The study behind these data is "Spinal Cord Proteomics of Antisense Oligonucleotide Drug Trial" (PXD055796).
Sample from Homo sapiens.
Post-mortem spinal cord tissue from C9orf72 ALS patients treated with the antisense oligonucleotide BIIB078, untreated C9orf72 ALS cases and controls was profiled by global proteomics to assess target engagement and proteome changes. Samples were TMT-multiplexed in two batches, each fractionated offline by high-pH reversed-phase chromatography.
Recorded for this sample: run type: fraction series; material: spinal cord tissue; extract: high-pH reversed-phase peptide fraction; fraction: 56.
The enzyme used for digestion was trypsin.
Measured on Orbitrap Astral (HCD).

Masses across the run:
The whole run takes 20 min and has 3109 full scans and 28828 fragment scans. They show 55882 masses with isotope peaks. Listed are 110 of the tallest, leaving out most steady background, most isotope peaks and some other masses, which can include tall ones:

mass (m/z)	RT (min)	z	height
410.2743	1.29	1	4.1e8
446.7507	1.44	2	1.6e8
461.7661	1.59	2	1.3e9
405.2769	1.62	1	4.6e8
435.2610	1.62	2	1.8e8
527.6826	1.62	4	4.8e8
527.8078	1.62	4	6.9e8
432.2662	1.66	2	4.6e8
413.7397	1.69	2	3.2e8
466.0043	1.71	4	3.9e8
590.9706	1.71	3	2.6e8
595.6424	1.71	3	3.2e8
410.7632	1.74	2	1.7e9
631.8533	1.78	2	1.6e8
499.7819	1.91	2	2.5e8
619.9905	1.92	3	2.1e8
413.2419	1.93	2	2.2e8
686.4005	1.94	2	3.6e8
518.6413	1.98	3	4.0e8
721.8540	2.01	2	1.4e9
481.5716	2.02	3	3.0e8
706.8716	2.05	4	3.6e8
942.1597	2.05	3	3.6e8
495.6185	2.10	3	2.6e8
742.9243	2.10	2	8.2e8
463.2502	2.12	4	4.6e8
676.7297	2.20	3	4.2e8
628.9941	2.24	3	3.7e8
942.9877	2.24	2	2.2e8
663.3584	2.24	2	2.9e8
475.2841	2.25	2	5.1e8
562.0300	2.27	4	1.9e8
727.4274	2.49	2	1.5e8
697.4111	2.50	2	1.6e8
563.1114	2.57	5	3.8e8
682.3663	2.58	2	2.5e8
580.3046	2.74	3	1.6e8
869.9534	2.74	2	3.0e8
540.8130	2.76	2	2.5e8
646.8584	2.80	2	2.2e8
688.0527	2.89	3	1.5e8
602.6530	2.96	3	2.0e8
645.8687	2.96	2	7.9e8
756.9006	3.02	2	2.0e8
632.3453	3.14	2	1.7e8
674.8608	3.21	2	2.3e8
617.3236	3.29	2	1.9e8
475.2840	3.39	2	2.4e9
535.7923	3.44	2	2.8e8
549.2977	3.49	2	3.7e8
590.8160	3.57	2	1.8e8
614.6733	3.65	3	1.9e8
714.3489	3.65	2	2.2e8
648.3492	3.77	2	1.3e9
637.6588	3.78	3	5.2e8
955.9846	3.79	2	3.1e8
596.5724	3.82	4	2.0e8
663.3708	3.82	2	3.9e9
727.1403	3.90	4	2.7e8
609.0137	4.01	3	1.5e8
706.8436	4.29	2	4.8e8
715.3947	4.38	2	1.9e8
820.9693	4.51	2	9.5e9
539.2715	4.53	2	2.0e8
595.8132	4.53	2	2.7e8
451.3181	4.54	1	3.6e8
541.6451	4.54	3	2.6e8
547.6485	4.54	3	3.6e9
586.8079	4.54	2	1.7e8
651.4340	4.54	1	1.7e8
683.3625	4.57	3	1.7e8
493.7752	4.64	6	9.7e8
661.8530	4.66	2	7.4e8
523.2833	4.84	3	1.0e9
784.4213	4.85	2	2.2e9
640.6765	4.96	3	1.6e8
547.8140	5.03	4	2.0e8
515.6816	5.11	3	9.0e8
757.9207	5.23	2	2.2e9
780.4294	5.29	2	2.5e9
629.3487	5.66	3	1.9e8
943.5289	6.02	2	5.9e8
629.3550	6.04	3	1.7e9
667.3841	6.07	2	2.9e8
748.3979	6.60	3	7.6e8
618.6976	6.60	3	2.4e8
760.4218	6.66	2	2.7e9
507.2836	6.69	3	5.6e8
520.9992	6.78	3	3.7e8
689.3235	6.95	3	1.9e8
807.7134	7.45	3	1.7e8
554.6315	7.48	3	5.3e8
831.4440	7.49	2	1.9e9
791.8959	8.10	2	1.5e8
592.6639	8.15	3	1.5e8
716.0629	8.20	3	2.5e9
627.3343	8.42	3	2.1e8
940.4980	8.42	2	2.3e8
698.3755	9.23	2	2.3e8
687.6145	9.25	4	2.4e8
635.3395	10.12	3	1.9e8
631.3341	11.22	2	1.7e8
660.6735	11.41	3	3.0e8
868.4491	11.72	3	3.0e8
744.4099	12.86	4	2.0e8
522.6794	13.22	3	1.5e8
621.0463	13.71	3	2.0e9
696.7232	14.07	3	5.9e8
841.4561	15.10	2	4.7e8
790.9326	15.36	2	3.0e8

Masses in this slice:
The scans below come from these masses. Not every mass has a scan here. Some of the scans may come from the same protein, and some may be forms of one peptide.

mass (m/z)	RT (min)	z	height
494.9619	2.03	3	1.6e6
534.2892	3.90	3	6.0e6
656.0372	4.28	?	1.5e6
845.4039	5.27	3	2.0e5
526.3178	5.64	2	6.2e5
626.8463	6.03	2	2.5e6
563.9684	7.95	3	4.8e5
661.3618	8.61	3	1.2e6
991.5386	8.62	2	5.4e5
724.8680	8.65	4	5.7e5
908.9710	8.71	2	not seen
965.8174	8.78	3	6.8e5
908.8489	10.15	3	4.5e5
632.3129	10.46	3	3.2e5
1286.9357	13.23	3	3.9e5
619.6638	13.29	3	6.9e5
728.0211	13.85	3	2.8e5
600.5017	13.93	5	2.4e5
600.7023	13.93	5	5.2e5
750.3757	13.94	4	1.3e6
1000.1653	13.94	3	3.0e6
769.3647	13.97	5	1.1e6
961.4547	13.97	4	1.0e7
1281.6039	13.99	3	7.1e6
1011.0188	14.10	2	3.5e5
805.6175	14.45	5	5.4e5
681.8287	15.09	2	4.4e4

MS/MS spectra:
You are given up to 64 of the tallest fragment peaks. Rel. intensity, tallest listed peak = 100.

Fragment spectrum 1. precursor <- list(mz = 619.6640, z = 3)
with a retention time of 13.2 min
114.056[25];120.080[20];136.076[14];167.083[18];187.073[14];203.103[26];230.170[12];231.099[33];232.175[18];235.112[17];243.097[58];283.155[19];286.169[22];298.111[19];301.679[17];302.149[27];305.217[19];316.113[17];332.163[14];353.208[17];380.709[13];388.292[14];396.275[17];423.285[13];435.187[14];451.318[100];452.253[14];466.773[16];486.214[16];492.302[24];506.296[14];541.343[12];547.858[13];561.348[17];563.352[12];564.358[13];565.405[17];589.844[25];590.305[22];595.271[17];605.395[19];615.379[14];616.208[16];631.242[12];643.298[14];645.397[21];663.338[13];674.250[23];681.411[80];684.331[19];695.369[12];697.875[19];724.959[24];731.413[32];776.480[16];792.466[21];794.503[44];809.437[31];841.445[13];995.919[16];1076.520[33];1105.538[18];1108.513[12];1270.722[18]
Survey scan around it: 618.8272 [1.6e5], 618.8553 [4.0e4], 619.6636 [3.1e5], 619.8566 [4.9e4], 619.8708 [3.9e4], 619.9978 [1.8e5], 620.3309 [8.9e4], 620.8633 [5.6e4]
Identified fragments: 451.318 [y1 +K(+304.21)], 681.411 [y3 +TE], 794.503 [y4 +L], 114.056 [b1 +(+42.01)-A], 243.097 [b2 +E], 643.298 [b6], 776.480 [y4-H2O], 316.113 [int. EGE], 120.080 [Imm-F], 305.217 [intact tag]
Leading candidate: (+42.01)-AEGEITTFTALTEK(+304.21)
Assignment confidence: strong, 90%

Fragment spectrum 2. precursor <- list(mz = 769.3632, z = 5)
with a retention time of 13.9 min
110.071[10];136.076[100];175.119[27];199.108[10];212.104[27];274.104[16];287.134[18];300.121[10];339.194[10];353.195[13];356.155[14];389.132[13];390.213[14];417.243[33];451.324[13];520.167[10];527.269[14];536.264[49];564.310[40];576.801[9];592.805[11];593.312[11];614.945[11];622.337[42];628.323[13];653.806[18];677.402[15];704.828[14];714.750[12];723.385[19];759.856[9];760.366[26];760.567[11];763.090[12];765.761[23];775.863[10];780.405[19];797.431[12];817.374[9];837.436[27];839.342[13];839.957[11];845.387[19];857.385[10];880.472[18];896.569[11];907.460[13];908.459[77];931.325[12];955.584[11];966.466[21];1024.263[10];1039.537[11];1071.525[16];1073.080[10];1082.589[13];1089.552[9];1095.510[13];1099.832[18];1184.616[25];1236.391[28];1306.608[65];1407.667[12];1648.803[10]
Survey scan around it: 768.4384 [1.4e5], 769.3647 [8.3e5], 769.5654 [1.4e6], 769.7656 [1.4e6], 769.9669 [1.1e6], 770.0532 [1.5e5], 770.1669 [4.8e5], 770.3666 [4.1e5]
Identified fragments: 175.119 [y1 +R], 417.243 [y3 +LE], 564.310 [y4 +F], 677.402 [y5 +L], 837.436 [y6 +C(+57.02)], 966.466 [y7 +E], 1095.510 [y8 +E], 1306.608 [y10 +PN], 653.806 [y10++], 1407.667 [y11 +T], 622.337 [b3 +(+304.21)-STE], 723.385 [b4 +T], 780.405 [b5 +G], 908.459 [b6 +Q], 1071.525 [b7 +Y], 1184.616 [b8 +L], 287.134 [y2-NH3], 759.856 [y12-NH3++], 880.472 [a6], 765.761 [p-H2O^5], 199.108 [int. TP], 212.104 [int. PN], 274.104 [int. TDG], 389.132 [int. DTDG], 136.076 [Imm-Y]
Leading candidate: (+304.21)-STETGQYLAMDTDGLLYGSQTPNEEC(+57.02)LFLER
Assignment confidence: very strong, 99%

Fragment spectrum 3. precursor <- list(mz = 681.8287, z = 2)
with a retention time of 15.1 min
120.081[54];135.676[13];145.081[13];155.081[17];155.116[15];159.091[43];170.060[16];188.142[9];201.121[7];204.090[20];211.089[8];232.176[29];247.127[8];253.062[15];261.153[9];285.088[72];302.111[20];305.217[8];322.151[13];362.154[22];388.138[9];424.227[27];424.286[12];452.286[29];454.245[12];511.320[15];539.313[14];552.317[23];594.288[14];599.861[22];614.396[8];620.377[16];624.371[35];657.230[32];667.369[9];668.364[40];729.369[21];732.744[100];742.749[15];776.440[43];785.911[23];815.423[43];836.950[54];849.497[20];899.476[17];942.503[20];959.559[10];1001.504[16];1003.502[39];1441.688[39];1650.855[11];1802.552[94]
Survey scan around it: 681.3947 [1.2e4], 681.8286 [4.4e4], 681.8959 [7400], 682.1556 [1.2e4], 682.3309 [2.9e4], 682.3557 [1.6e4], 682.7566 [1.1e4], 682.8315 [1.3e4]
Identified fragments: 247.127 [y2 +LD], 362.154 [y3 +D], 452.286 [b1 +(+304.21)-F], 539.313 [b2 +S], 668.364 [b3 +E], 815.423 [b4 +F], 1001.504 [b5 +W], 424.286 [a1], 511.320 [a2], 120.081 [Imm-F], 159.091 [Imm-W]
Leading candidate: (+304.21)-FSEFWDLD
Assignment confidence: very strong, 98%

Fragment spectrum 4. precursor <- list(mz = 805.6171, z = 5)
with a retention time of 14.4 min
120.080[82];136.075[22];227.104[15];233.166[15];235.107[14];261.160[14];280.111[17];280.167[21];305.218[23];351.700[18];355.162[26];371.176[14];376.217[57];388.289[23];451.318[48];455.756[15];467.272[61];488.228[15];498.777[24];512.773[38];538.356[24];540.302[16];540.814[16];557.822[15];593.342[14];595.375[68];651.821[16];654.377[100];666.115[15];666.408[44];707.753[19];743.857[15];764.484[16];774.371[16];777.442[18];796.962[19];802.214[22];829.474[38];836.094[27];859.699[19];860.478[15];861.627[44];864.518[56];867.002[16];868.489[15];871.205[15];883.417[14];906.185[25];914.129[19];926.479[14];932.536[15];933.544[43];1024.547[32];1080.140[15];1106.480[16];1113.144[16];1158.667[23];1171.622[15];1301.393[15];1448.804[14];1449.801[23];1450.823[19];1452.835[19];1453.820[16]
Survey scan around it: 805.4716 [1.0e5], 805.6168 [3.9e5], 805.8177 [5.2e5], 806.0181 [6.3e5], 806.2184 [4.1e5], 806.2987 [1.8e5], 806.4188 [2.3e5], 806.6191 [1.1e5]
Identified fragments: 451.318 [y1 +K(+304.21)], 538.356 [y2 +S], 595.375 [y3 +G], 666.408 [y4 +A], 829.474 [y5 +Y], 836.094 [y17+++], 914.129 [y19+++ +FS], 654.377 [b3 +(+304.21)-VSY], 864.518 [b5 +PL], 1024.547 [b6 +C(+57.02)], 1171.622 [b7 +F], 802.214 [p-NH3^5], 355.162 [int. PEQ], 371.176 [int. PLC(+57.02)], 120.080 [Imm-F], 136.075 [Imm-Y]
Leading candidate: (+304.21)-VSYPLC(+57.02)FIFSSPVGC(+57.02)K(+304.21)PEQQMMYAGSK(+304.21)
Assignment confidence: strong, 90%

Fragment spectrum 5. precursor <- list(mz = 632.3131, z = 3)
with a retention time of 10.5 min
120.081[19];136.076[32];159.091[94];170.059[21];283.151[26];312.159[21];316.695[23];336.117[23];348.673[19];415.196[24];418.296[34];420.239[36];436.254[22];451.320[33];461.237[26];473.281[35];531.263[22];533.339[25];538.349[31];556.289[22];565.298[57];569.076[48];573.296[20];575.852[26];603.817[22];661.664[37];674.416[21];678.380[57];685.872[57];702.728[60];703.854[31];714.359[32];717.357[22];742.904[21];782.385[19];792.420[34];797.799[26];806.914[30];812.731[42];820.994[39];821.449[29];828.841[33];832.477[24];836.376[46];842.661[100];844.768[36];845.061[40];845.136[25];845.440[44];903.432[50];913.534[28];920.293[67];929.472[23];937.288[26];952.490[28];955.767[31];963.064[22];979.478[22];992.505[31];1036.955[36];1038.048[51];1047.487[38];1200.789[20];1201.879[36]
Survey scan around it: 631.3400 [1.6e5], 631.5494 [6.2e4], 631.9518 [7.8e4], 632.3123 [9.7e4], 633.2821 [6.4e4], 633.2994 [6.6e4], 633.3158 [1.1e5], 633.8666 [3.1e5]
Identified fragments: 473.281 [y4], 717.357 [y6 +ED], 903.432 [y7 +W], 436.254 [b1 +(+304.21)-M], 565.298 [b2 +E], 678.380 [b3 +L], 792.420 [b4 +N], 992.505 [b6 +EA], 159.091 [Imm-W]
Leading candidate: (+304.21)-MELNEAWEDLQGR
Assignment confidence: very strong, 99%

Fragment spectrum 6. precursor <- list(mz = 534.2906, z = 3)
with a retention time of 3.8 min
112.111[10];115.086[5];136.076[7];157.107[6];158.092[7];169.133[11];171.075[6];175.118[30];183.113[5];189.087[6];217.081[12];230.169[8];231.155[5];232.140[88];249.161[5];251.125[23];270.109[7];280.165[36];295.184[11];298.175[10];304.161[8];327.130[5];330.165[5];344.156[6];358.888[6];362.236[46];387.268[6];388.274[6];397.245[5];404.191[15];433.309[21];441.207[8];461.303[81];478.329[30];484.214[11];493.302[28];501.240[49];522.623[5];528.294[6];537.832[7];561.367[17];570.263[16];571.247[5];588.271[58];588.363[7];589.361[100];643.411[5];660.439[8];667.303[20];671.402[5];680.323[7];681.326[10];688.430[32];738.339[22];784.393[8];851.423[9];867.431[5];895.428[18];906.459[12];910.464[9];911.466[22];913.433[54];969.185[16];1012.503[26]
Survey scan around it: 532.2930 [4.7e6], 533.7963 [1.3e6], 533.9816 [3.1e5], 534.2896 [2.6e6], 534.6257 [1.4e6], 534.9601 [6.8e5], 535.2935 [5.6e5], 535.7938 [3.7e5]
Identified fragments: 175.118 [y1 +R], 232.140 [y2 +G], 404.191 [y4 +GD], 501.240 [y5 +P], 251.125 [y5++], 588.271 [y6 +S], 784.393 [y8 +T(-18.01)I], 913.433 [y9 +E], 1012.503 [y10 +V], 362.236 [b1 +(+304.21)-G], 461.303 [b2 +V], 589.361 [b3 +Q], 688.430 [b4 +V], 157.107 [y1-H2O], 158.092 [y1-NH3], 484.214 [y5-NH3], 570.263 [y6-H2O], 571.247 [y6-NH3], 895.428 [y9-H2O], 671.402 [b4-NH3], 433.309 [a2], 561.367 [a3], 660.439 [a4], 270.109 [int. PGD], 280.165 [int. ISP-H2O], 298.175 [int. ISP], 327.130 [int. PGDG]
Leading candidate: (+304.21)-GVQVET(-18.01)ISPGDGR
Assignment confidence: moderate, 80%
Close rivals: (+304.21)-GVQVE(-18.01)TISPGDGR (very weak, 10%)

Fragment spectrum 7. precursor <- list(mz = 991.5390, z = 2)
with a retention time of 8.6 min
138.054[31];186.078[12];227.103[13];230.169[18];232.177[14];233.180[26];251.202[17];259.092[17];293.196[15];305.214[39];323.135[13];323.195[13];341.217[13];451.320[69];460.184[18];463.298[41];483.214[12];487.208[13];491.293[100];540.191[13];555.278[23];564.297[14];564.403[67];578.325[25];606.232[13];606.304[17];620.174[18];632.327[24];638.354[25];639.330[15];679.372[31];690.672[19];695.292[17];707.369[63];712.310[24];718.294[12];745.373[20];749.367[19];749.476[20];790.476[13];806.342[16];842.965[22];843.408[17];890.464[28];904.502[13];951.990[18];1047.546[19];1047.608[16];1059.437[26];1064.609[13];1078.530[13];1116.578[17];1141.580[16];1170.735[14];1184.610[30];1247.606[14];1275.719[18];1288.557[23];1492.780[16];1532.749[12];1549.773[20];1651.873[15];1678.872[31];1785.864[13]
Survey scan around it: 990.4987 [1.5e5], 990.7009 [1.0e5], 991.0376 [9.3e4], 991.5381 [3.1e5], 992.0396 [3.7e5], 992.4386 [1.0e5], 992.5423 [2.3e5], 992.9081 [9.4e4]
Identified fragments: 451.320 [y1 +K(+304.21)], 564.403 [y2 +I], 1064.609 [y6], 1275.719 [y8 +PN], 638.354 [y8++], 491.293 [b1 +(+304.21)-W], 578.325 [b2 +S], 707.369 [b3 +E], 1288.557 [b8-NH3], 463.298 [a1], 679.372 [a3], 712.310 [int. PNEEEL], 305.214 [intact tag]
Leading candidate: (+304.21)-WSEPNEEELIK(+304.21)
Assignment confidence: very strong, 98%

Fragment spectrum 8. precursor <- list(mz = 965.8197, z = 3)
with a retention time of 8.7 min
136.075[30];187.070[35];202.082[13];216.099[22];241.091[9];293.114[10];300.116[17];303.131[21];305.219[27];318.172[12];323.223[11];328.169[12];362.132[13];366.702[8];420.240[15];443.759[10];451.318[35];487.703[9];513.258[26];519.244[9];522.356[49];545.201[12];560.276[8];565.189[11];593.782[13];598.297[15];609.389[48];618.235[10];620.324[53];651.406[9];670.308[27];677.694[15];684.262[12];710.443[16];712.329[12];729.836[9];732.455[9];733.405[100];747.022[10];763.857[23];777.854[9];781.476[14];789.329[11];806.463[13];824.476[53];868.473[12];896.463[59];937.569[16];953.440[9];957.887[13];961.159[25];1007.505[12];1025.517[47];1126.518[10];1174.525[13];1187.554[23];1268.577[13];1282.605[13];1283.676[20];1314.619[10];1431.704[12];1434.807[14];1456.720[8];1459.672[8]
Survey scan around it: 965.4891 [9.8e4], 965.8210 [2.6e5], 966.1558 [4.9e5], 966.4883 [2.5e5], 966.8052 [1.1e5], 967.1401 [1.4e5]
Identified fragments: 451.318 [y1 +K(+304.21)], 522.356 [y2 +A], 609.389 [y3 +S], 710.443 [y4 +T], 824.476 [y5 +N], 937.569 [y6 +I], 420.240 [b1 +(+304.21)-D], 620.324 [b3 +EA], 733.405 [b4 +I], 896.463 [b5 +Y], 1025.517 [b6 +E], 806.463 [y5-H2O], 1007.505 [b6-H2O], 1268.577 [b8-H2O], 868.473 [a5], 187.070 [int. GE], 202.082 [int. NS], 216.099 [int. TN], 293.114 [int. YE], 303.131 [int. TNS], 136.075 [Imm-Y]
Leading candidate: (+304.21)-DEAIYEC(+57.02)TATNSLGEINTSAK(+304.21)
Assignment confidence: very strong, 99%

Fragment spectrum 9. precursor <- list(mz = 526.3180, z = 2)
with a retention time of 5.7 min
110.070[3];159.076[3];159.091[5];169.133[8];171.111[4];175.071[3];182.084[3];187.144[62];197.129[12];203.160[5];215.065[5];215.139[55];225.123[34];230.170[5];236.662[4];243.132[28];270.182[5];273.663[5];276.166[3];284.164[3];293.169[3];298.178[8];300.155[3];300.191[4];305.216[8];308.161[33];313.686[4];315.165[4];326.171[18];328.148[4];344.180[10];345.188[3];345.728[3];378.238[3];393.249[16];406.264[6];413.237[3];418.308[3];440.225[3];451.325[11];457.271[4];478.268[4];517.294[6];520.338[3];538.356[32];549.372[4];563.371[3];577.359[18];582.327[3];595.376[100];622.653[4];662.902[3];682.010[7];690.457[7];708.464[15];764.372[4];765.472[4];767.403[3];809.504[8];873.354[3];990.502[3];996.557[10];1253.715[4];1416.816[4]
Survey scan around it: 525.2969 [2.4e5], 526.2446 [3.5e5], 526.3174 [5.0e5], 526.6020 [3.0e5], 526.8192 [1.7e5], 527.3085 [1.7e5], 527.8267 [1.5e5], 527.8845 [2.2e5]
Identified fragments: 451.325 [y1 +K(+304.21)], 538.356 [y2 +S], 595.376 [y3 +G], 708.464 [y4 +I], 809.504 [y5 +T], 243.132 [b2 +EL], 344.180 [b3 +T], 457.271 [b4 +I], 520.338 [y2-H2O], 577.359 [y3-H2O], 690.457 [y4-H2O], 345.728 [y4-H2O++], 225.123 [b2-H2O], 326.171 [b3-H2O], 215.139 [a2], 305.216 [intact tag]
Leading candidate: ELTIGSK(+304.21)
Assignment confidence: moderate, 75%
Close rivals: ELTLGSK(+304.21) (very weak, 20%)

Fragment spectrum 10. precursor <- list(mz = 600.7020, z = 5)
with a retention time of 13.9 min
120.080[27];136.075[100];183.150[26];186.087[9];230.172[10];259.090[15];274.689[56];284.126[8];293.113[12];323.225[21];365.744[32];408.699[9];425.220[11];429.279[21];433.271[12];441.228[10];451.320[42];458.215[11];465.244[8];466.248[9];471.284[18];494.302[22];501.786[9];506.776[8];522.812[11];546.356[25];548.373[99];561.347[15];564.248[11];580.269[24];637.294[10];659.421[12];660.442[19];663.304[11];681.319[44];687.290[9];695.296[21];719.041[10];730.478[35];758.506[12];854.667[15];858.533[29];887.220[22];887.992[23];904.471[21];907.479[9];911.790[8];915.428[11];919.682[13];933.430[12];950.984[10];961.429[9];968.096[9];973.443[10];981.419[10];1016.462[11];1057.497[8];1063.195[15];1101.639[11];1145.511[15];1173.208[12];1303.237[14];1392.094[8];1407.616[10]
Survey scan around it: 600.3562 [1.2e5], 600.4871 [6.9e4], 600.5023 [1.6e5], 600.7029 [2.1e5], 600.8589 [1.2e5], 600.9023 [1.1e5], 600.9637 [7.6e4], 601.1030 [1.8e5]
Identified fragments: 451.320 [y1 +K(+304.21)], 548.373 [y2 +P], 274.689 [y2++], 758.506 [y4 +PL], 465.244 [b1 +(+304.21)-C(+57.02)], 580.269 [b2 +D], 681.319 [b3 +T], 915.428 [b5 +YA], 1016.462 [b6 +T], 1145.511 [b7 +E], 1407.616 [b9 +FD], 663.304 [b3-H2O], 120.080 [Imm-F], 136.075 [Imm-Y]
Leading candidate: (+304.21)-C(+57.02)DTYATEFDLEAEEYVPLPK(+304.21) via the M+1 peak
Assignment confidence: very strong, 99%

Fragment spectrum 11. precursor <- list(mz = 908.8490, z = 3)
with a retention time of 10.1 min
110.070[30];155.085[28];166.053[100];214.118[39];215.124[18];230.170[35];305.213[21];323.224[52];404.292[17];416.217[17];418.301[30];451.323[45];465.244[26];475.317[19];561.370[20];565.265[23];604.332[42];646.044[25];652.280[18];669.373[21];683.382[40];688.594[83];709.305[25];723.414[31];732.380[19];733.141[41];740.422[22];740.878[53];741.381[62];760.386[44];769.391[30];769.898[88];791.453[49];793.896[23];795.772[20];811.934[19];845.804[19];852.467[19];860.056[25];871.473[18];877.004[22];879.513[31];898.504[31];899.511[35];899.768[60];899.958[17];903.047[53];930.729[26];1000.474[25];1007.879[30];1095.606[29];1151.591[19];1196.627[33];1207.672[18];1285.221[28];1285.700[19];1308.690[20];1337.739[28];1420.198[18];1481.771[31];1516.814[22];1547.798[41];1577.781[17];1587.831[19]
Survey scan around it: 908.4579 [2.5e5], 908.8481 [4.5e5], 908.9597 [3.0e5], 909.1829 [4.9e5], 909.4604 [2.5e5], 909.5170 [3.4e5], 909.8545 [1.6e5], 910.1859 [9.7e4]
Identified fragments: none
Leading candidate: no confident match

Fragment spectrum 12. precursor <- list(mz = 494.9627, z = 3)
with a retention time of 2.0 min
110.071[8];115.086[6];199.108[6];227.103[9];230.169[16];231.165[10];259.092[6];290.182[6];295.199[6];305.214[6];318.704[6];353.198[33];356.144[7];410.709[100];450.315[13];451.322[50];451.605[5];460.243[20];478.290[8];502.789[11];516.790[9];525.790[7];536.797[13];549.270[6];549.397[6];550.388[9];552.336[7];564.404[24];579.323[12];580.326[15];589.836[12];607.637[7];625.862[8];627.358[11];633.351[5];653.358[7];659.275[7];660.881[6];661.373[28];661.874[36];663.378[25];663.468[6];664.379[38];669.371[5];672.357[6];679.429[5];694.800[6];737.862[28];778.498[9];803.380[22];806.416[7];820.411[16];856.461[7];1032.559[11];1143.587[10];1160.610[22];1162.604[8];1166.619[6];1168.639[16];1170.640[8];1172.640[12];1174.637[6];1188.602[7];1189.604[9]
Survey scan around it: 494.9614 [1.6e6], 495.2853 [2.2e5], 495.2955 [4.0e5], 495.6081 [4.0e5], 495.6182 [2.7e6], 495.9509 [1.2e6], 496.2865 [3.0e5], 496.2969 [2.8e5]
Identified fragments: 451.322 [y1 +K(+304.21)], 564.404 [y2 +I], 663.468 [y3 +V], 778.498 [y4 +D], 231.165 [b1++ +(+304.21)-R], 353.198 [b3++ +ED], 820.411 [b4 +D], 410.709 [b4++], 460.243 [b5++ +V], 1032.559 [b6 +I], 516.790 [b6++], 502.789 [y6-H2O++], 803.380 [b4-NH3], 305.214 [intact tag]
Leading candidate: (+304.21)-REDDVIK(+304.21)
Assignment confidence: strong, 95%

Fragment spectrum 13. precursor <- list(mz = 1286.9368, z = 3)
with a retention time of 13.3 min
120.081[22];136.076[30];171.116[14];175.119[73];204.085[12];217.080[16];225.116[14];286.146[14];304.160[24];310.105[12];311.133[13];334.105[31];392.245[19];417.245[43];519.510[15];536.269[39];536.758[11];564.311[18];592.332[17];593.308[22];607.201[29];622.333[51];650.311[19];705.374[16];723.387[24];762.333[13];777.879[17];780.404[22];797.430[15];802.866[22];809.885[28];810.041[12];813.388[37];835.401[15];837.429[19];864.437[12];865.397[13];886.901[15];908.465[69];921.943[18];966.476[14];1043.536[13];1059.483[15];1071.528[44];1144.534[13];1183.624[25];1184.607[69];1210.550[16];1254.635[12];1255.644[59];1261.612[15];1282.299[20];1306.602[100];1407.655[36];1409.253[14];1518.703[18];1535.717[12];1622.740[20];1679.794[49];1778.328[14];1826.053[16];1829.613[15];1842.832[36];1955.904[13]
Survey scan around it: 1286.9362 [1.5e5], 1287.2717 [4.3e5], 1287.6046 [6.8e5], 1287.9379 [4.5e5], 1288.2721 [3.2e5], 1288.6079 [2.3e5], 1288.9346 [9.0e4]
Against scan 2, the neutral mass is about 16.01 Da heavier. Recurring here: scan 2's b8, y1, y3, y4, y6, y7, y10 and y11.
Identified fragments: 175.119 [y1 +R], 304.160 [y2 +E], 417.245 [y3 +L], 564.311 [y4 +F], 837.429 [y6 +C(+57.02)L], 966.476 [y7 +E], 1306.602 [y10 +PNE], 1407.655 [y11 +T], 1535.717 [y12 +Q], 1622.740 [y13 +S], 1679.794 [y14 +G], 1842.832 [y15 +Y], 1955.904 [y16 +L], 392.245 [b1 +(+304.21)-S], 622.333 [b3 +TE], 723.387 [b4 +T], 780.404 [b5 +G], 908.465 [b6 +Q], 1071.528 [b7 +Y], 1184.607 [b8 +L], 1255.644 [b9 +A], 286.146 [y2-H2O], 1518.703 [y12-NH3], 802.866 [y13-H2O++], 705.374 [b4-H2O], 1043.536 [a7], 217.080 [int. DT], 334.105 [int. AM(+15.99)D], 120.081 [Imm-F], 136.076 [Imm-Y]
Leading candidate: (+304.21)-STETGQYLAM(+15.99)DTDGLLYGSQTPNEEC(+57.02)LFLER
Assignment confidence: very strong, 99%

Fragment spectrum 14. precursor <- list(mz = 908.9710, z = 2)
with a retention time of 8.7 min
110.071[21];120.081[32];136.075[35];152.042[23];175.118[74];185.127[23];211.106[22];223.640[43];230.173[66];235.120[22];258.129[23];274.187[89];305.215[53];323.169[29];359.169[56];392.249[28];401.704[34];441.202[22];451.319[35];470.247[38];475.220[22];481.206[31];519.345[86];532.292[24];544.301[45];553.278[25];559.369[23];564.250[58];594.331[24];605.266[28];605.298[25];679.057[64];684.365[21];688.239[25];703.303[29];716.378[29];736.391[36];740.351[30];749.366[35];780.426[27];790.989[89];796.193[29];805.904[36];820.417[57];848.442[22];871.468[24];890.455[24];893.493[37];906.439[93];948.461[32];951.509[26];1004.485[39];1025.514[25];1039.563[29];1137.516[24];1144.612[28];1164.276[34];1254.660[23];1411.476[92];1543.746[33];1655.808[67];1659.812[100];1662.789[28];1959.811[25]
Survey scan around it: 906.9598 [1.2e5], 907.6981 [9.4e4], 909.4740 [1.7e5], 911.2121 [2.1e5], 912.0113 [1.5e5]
Identified fragments: 175.118 [y1 +R], 274.187 [y2 +V], 871.468 [b5], 1543.746 [b11], 120.081 [Imm-F], 136.075 [Imm-Y], 305.215 [intact tag]
Leading candidate: (+304.21)-QFAGYSEEVLDVR
Assignment confidence: moderate, 70%
Close rivals: (+304.21)-SLC(+57.02)ASTLTVSSGSSR (very weak, 5%)

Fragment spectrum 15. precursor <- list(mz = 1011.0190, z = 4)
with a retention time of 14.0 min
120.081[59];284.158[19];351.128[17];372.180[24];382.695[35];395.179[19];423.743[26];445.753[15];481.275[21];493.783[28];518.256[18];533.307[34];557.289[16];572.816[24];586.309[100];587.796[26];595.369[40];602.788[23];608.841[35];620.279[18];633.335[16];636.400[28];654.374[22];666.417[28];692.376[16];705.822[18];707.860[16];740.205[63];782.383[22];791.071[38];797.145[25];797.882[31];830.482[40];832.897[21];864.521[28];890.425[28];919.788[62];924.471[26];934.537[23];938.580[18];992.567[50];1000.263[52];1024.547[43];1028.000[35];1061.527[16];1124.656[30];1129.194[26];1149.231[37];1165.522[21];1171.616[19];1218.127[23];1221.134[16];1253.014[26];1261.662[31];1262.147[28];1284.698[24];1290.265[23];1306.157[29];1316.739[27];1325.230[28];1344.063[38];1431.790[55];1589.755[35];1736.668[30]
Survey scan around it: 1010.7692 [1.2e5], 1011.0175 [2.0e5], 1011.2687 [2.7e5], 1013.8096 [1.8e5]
Identified fragments: 595.369 [y3 +GSK(+304.21)], 666.417 [y4 +A], 1589.755 [y11], 1218.127 [y16++], 1261.662 [y17++ +S], 654.374 [b3 +(+304.21)-VSY], 864.521 [b5 +PL], 1024.547 [b6 +C(+57.02)], 1171.616 [b7 +F], 1284.698 [b8 +I], 1431.790 [b9 +F], 120.081 [Imm-F]
Leading candidate: (+304.21)-VSYPLC(+57.02)FIFSSPVGC(+57.02)K(+304.21)PEQQMM(+15.99)YAGSK(+304.21) via the M+1 peak
Assignment confidence: weak, 50%
Close rivals: (+304.21)-VSYPLC(+57.02)FIFSSPVGC(+57.02)K(+304.21)PEQQM(+15.99)MYAGSK(+304.21) via the M+1 peak (very weak, 30%)

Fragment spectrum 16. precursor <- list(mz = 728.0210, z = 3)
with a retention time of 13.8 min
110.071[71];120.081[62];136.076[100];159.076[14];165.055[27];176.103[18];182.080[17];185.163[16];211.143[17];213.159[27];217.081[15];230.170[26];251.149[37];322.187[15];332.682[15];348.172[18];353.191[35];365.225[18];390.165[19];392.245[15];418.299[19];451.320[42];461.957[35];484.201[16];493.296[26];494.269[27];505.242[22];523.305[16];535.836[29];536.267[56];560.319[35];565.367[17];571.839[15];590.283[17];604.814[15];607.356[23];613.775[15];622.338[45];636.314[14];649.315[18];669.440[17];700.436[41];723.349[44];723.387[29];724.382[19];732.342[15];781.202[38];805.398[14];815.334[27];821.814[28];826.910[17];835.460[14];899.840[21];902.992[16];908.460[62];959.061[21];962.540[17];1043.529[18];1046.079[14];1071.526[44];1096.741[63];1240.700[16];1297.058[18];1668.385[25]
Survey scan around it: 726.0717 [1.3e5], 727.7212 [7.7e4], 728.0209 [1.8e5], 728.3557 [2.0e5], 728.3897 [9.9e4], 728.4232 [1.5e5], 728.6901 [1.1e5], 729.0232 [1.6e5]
Against scan 2, this peptide measures about 1660.74 Da lighter. The peaks in common include scan 2's b3, b4, b6 and b7.
Identified fragments: 182.080 [y1 +Y], 392.245 [b1 +(+304.21)-S], 493.296 [b2 +T], 622.338 [b3 +E], 723.387 [b4 +T], 908.460 [b6 +GQ], 1071.526 [b7 +Y], 1043.529 [a7], 136.076 [Imm-Y]
Leading candidate: (+304.21)-STETGQYLAMDTDGLLY
Assignment confidence: strong, 90%

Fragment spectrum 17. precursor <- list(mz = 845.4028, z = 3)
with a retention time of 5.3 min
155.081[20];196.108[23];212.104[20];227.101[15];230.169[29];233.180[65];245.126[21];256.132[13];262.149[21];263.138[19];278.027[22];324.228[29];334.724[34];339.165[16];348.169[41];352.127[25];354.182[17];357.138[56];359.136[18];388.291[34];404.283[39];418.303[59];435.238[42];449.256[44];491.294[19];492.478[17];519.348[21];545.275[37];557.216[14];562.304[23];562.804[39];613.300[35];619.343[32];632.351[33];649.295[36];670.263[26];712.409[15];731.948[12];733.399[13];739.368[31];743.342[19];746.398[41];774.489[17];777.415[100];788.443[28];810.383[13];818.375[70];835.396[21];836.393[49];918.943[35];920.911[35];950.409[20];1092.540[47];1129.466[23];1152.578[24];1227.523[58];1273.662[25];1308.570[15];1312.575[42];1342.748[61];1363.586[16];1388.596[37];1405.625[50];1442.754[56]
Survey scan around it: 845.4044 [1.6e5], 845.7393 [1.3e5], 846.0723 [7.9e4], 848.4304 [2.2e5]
Identified fragments: 262.149 [y2 +SR], 649.295 [y7], 835.396 [y9 +SV], 950.409 [y10 +D], 1308.570 [y14], 1405.625 [y15 +P], 491.294 [b1 +(+304.21)-W], 619.343 [b2 +Q], 777.415 [b4 +GT], 245.126 [y2-NH3], 818.375 [y9-NH3], 1388.596 [y15-NH3], 920.911 [y20-H2O++], 256.132 [int. GTP], 357.138 [int. PGSD]
Leading candidate: (+304.21)-WQGTPGPTPGSDVDSVGGGSESR
Assignment confidence: strong, 90%

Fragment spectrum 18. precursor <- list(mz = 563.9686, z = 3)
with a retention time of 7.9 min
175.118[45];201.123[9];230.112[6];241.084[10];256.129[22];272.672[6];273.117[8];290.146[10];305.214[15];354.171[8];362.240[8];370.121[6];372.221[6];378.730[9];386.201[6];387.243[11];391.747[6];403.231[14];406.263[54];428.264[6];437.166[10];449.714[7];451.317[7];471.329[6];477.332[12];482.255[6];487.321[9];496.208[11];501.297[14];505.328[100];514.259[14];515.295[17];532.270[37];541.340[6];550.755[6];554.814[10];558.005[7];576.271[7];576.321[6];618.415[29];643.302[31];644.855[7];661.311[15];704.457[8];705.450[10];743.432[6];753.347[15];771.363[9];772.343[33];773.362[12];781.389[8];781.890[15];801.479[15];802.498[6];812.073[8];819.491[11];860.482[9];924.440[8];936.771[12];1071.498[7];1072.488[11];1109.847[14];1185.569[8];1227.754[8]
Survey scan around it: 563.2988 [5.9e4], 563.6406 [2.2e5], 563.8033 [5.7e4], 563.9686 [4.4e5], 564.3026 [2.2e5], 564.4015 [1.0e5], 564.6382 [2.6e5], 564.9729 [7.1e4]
Identified fragments: 175.118 [y1 +R], 290.146 [y2 +D], 403.231 [y3 +L], 532.270 [y4 +E], 661.311 [y5 +E], 772.343 [y6 +Q(-17.03)], 1072.488 [y9 +SNV], 1185.569 [y10 +L], 406.263 [b1 +(+304.21)-T], 505.328 [b2 +V], 618.415 [b3 +L], 705.450 [b4 +S], 819.491 [b5 +N], 273.117 [y2-NH3], 386.201 [y3-NH3], 514.259 [y4-H2O], 643.302 [y5-H2O], 487.321 [b2-H2O], 801.479 [b5-H2O], 477.332 [a2], 201.123 [int. LS], 370.121 [int. Q(-17.03)EE], 305.214 [intact tag]
Leading candidate: (+304.21)-TVLSNVQ(-17.03)EELDR
Assignment confidence: weak, 60%

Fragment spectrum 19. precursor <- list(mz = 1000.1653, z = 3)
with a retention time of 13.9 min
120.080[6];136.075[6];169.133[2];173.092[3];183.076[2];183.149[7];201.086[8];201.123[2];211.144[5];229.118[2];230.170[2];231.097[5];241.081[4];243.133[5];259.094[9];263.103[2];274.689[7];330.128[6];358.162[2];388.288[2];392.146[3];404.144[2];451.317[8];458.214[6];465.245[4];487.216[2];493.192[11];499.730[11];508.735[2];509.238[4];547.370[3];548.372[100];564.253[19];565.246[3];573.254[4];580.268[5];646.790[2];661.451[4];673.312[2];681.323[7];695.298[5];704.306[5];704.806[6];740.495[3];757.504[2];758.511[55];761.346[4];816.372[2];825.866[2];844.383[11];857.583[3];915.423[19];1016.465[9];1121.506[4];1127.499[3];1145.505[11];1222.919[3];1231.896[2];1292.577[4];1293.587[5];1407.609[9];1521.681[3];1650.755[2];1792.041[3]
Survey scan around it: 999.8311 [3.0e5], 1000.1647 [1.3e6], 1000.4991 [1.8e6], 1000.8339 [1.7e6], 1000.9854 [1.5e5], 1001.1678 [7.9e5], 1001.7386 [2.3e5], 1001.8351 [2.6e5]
Identified fragments: 451.317 [y1 +K(+304.21)], 548.372 [y2 +P], 274.689 [y2++], 661.451 [y3 +L], 758.511 [y4 +P], 857.583 [y5 +V], 465.245 [b1 +(+304.21)-C(+57.02)], 580.268 [b2 +D], 681.323 [b3 +T], 844.383 [b4 +Y], 915.423 [b5 +A], 1016.465 [b6 +T], 1145.505 [b7 +E], 1292.577 [b8 +F], 1407.609 [b9 +D], 740.495 [y4-H2O], 1127.499 [b7-H2O], 173.092 [int. AT], 183.076 [int. EA-H2O], 183.149 [int. PL-CO], 201.086 [int. EA], 201.123 [int. DL-CO], 211.144 [int. PL], 229.118 [int. DL], 231.097 [int. TE], 241.081 [int. EE-H2O], 243.133 [int. LE], 259.094 [int. EE], 263.103 [int. FD], 330.128 [int. EAE], 358.162 [int. DLE], 392.146 [int. EFD], 493.192 [int. TEFD], 120.080 [Imm-F], 136.075 [Imm-Y], 1293.587 [b8 isotope]
Leading candidate: (+304.21)-C(+57.02)DTYATEFDLEAEEYVPLPK(+304.21)
Assignment confidence: very strong, 99%

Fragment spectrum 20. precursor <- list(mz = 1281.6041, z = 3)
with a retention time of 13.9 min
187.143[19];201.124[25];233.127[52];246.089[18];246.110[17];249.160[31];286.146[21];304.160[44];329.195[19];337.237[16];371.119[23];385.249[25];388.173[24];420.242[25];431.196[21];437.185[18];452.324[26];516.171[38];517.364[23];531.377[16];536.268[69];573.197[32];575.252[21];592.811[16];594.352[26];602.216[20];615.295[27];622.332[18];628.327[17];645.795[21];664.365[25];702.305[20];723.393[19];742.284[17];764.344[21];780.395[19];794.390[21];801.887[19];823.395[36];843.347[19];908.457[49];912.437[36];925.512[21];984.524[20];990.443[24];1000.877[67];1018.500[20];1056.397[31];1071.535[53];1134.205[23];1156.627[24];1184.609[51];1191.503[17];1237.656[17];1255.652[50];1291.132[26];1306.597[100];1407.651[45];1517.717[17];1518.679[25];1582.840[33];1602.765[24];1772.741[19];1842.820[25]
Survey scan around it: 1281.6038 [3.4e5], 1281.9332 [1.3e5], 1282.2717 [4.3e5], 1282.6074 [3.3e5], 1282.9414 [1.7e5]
Same neutral mass as scan 2, at another charge and at about the same time. Recurring here: that scan's b3, b4, b5, b6, b7, b8, y10 and y11.
Identified fragments: 304.160 [y2 +ER], 1306.597 [y10], 1407.651 [y11 +T], 1842.820 [y15], 622.332 [b3 +(+304.21)-STE], 723.393 [b4 +T], 780.395 [b5 +G], 908.457 [b6 +Q], 1071.535 [b7 +Y], 1184.609 [b8 +L], 1255.652 [b9 +A], 1602.765 [b12 +MDT], 286.146 [y2-H2O], 1517.717 [y12-H2O], 1518.679 [y12-NH3], 1237.656 [b9-H2O], 594.352 [a3], 431.196 [int. LAMD]
Leading candidate: (+304.21)-STETGQYLAMDTDGLLYGSQTPNEEC(+57.02)LFLER
Assignment confidence: strong, 90%

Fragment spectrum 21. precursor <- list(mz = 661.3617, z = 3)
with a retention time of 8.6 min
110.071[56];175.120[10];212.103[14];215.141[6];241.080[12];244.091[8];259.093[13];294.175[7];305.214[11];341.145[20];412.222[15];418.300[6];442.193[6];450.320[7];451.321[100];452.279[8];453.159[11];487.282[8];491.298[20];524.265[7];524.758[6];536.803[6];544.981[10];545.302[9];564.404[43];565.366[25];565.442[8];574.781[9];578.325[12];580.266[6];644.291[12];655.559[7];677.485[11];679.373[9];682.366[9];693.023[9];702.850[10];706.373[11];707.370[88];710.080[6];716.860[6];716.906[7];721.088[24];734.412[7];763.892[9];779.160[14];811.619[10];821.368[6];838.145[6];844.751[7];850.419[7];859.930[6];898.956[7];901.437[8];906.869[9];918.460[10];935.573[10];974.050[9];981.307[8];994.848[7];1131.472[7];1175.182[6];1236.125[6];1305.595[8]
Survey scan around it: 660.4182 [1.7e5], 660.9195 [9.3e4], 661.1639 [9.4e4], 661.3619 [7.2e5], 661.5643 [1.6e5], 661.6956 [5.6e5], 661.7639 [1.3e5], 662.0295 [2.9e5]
The same neutral mass as scan 7, at another charge and at about the same time. The peaks in common include that scan's b1, b2, b3, y1 and y2.
Identified fragments: 451.321 [y1 +K(+304.21)], 564.404 [y2 +I], 677.485 [y3 +L], 935.573 [y5 +EE], 491.298 [b1 +(+304.21)-W], 578.325 [b2 +S], 707.370 [b3 +E], 918.460 [b5 +PN], 1305.595 [b8 +EEE], 901.437 [b5-NH3], 679.373 [a3], 341.145 [int. EPN], 305.214 [intact tag]
Leading candidate: (+304.21)-WSEPNEEELIK(+304.21)
Assignment confidence: very strong, 99%

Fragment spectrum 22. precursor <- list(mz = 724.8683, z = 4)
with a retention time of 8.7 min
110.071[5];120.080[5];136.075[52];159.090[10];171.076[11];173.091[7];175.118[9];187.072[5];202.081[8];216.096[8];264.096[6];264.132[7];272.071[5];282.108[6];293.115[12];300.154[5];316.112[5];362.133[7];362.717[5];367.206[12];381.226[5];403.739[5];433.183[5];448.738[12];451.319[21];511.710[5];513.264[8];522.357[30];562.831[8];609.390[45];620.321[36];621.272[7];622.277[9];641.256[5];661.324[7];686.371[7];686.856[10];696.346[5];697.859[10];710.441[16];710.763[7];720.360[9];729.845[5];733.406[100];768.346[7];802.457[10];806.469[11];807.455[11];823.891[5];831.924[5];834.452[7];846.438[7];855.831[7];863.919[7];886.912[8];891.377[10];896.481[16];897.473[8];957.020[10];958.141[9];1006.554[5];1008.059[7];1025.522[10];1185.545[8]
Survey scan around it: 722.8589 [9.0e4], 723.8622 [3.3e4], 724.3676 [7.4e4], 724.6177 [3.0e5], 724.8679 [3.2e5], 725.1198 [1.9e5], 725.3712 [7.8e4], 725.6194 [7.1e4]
Identified fragments: 451.319 [y1 +K(+304.21)], 522.357 [y2 +A], 609.390 [y3 +S], 710.441 [y4 +T], 620.321 [b3 +(+304.21)-DEA], 733.406 [b4 +I], 896.481 [b5 +Y], 1025.522 [b6 +E], 1185.545 [b7 +C(+57.02)], 806.469 [y5-H2O], 807.455 [y5-NH3], 403.739 [y5-H2O++], 720.360 [p-NH3++++], 173.091 [int. TA], 187.072 [int. GE], 202.081 [int. NS], 216.096 [int. TN], 293.115 [int. YE], 300.154 [int. LGE], 136.075 [Imm-Y]
Leading candidate: (+304.21)-DEAIYEC(+57.02)TATNSLGEINTSAK(+304.21) via the M+1 peak
Assignment confidence: strong, 90%

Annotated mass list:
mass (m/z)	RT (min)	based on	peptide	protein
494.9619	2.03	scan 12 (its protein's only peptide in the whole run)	(+304.21)-REDDVIK(+304.21)	TRUB1 (rests on one peptide)
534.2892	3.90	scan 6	(+304.21)-GVQVET(-18.01)ISPGDGR (site uncertain)	FKBP1A
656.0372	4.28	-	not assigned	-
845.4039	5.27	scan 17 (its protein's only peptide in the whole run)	(+304.21)-WQGTPGPTPGSDVDSVGGGSESR	GMIP (rests on one peptide)
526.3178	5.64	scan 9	ELTIGSK(+304.21) (I or L uncertain)	S100A6 (or a close relative)
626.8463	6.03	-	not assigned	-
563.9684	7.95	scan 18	(+304.21)-TVLSNVQ(-17.03)EELDR (uncertain)	DYNC1LI2, if the peptide is right
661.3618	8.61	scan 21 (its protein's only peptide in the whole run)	(+304.21)-WSEPNEEELIK(+304.21)	FEN1 (rests on one peptide)
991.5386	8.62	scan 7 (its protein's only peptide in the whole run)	(+304.21)-WSEPNEEELIK(+304.21)	FEN1 (rests on one peptide)
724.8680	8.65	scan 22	(+304.21)-DEAIYEC(+57.02)TATNSLGEINTSAK(+304.21) via the M+1 peak	PTPRF
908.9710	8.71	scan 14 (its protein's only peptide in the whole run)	(+304.21)-QFAGYSEEVLDVR (uncertain)	TBL3, if the peptide is right (rests on one peptide)
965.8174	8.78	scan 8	(+304.21)-DEAIYEC(+57.02)TATNSLGEINTSAK(+304.21)	PTPRF
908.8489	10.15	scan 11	not assigned	-
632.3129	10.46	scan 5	(+304.21)-MELNEAWEDLQGR	SPTA1
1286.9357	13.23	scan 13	(+304.21)-STETGQYLAM(+15.99)DTDGLLYGSQTPNEEC(+57.02)LFLER	FGF1
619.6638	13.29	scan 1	(+42.01)-AEGEITTFTALTEK(+304.21)	FGF1
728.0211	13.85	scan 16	(+304.21)-STETGQYLAMDTDGLLY	FGF1
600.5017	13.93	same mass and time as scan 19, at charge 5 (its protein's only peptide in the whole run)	(+304.21)-C(+57.02)DTYATEFDLEAEEYVPLPK(+304.21)	RUVBL1 (rests on one peptide)
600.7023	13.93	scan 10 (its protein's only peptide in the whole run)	(+304.21)-C(+57.02)DTYATEFDLEAEEYVPLPK(+304.21) via the M+1 peak	RUVBL1 (rests on one peptide)
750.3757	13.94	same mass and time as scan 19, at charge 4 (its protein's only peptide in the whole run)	(+304.21)-C(+57.02)DTYATEFDLEAEEYVPLPK(+304.21)	RUVBL1 (rests on one peptide)
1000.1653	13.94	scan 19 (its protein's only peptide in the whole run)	(+304.21)-C(+57.02)DTYATEFDLEAEEYVPLPK(+304.21)	RUVBL1 (rests on one peptide)
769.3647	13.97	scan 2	(+304.21)-STETGQYLAMDTDGLLYGSQTPNEEC(+57.02)LFLER	FGF1
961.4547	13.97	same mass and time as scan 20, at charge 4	(+304.21)-STETGQYLAMDTDGLLYGSQTPNEEC(+57.02)LFLER	FGF1
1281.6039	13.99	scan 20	(+304.21)-STETGQYLAMDTDGLLYGSQTPNEEC(+57.02)LFLER	FGF1
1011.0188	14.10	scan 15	(+304.21)-VSYPLC(+57.02)FIFSSPVGC(+57.02)K(+304.21)PEQQMM(+15.99)YAGSK(+304.21) via the M+1 peak (site uncertain)	GMFB (or a close relative)
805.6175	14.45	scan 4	(+304.21)-VSYPLC(+57.02)FIFSSPVGC(+57.02)K(+304.21)PEQQMMYAGSK(+304.21)	GMFB (or a close relative)
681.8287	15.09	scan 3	(+304.21)-FSEFWDLD	APOC3

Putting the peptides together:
- Scans 1, 2, 13, 16 and 20: 3 peptides of Fibroblast growth factor 1 (FGF1, P05230). These scans cover residues 2-15 and 73-103 of its 155 residues.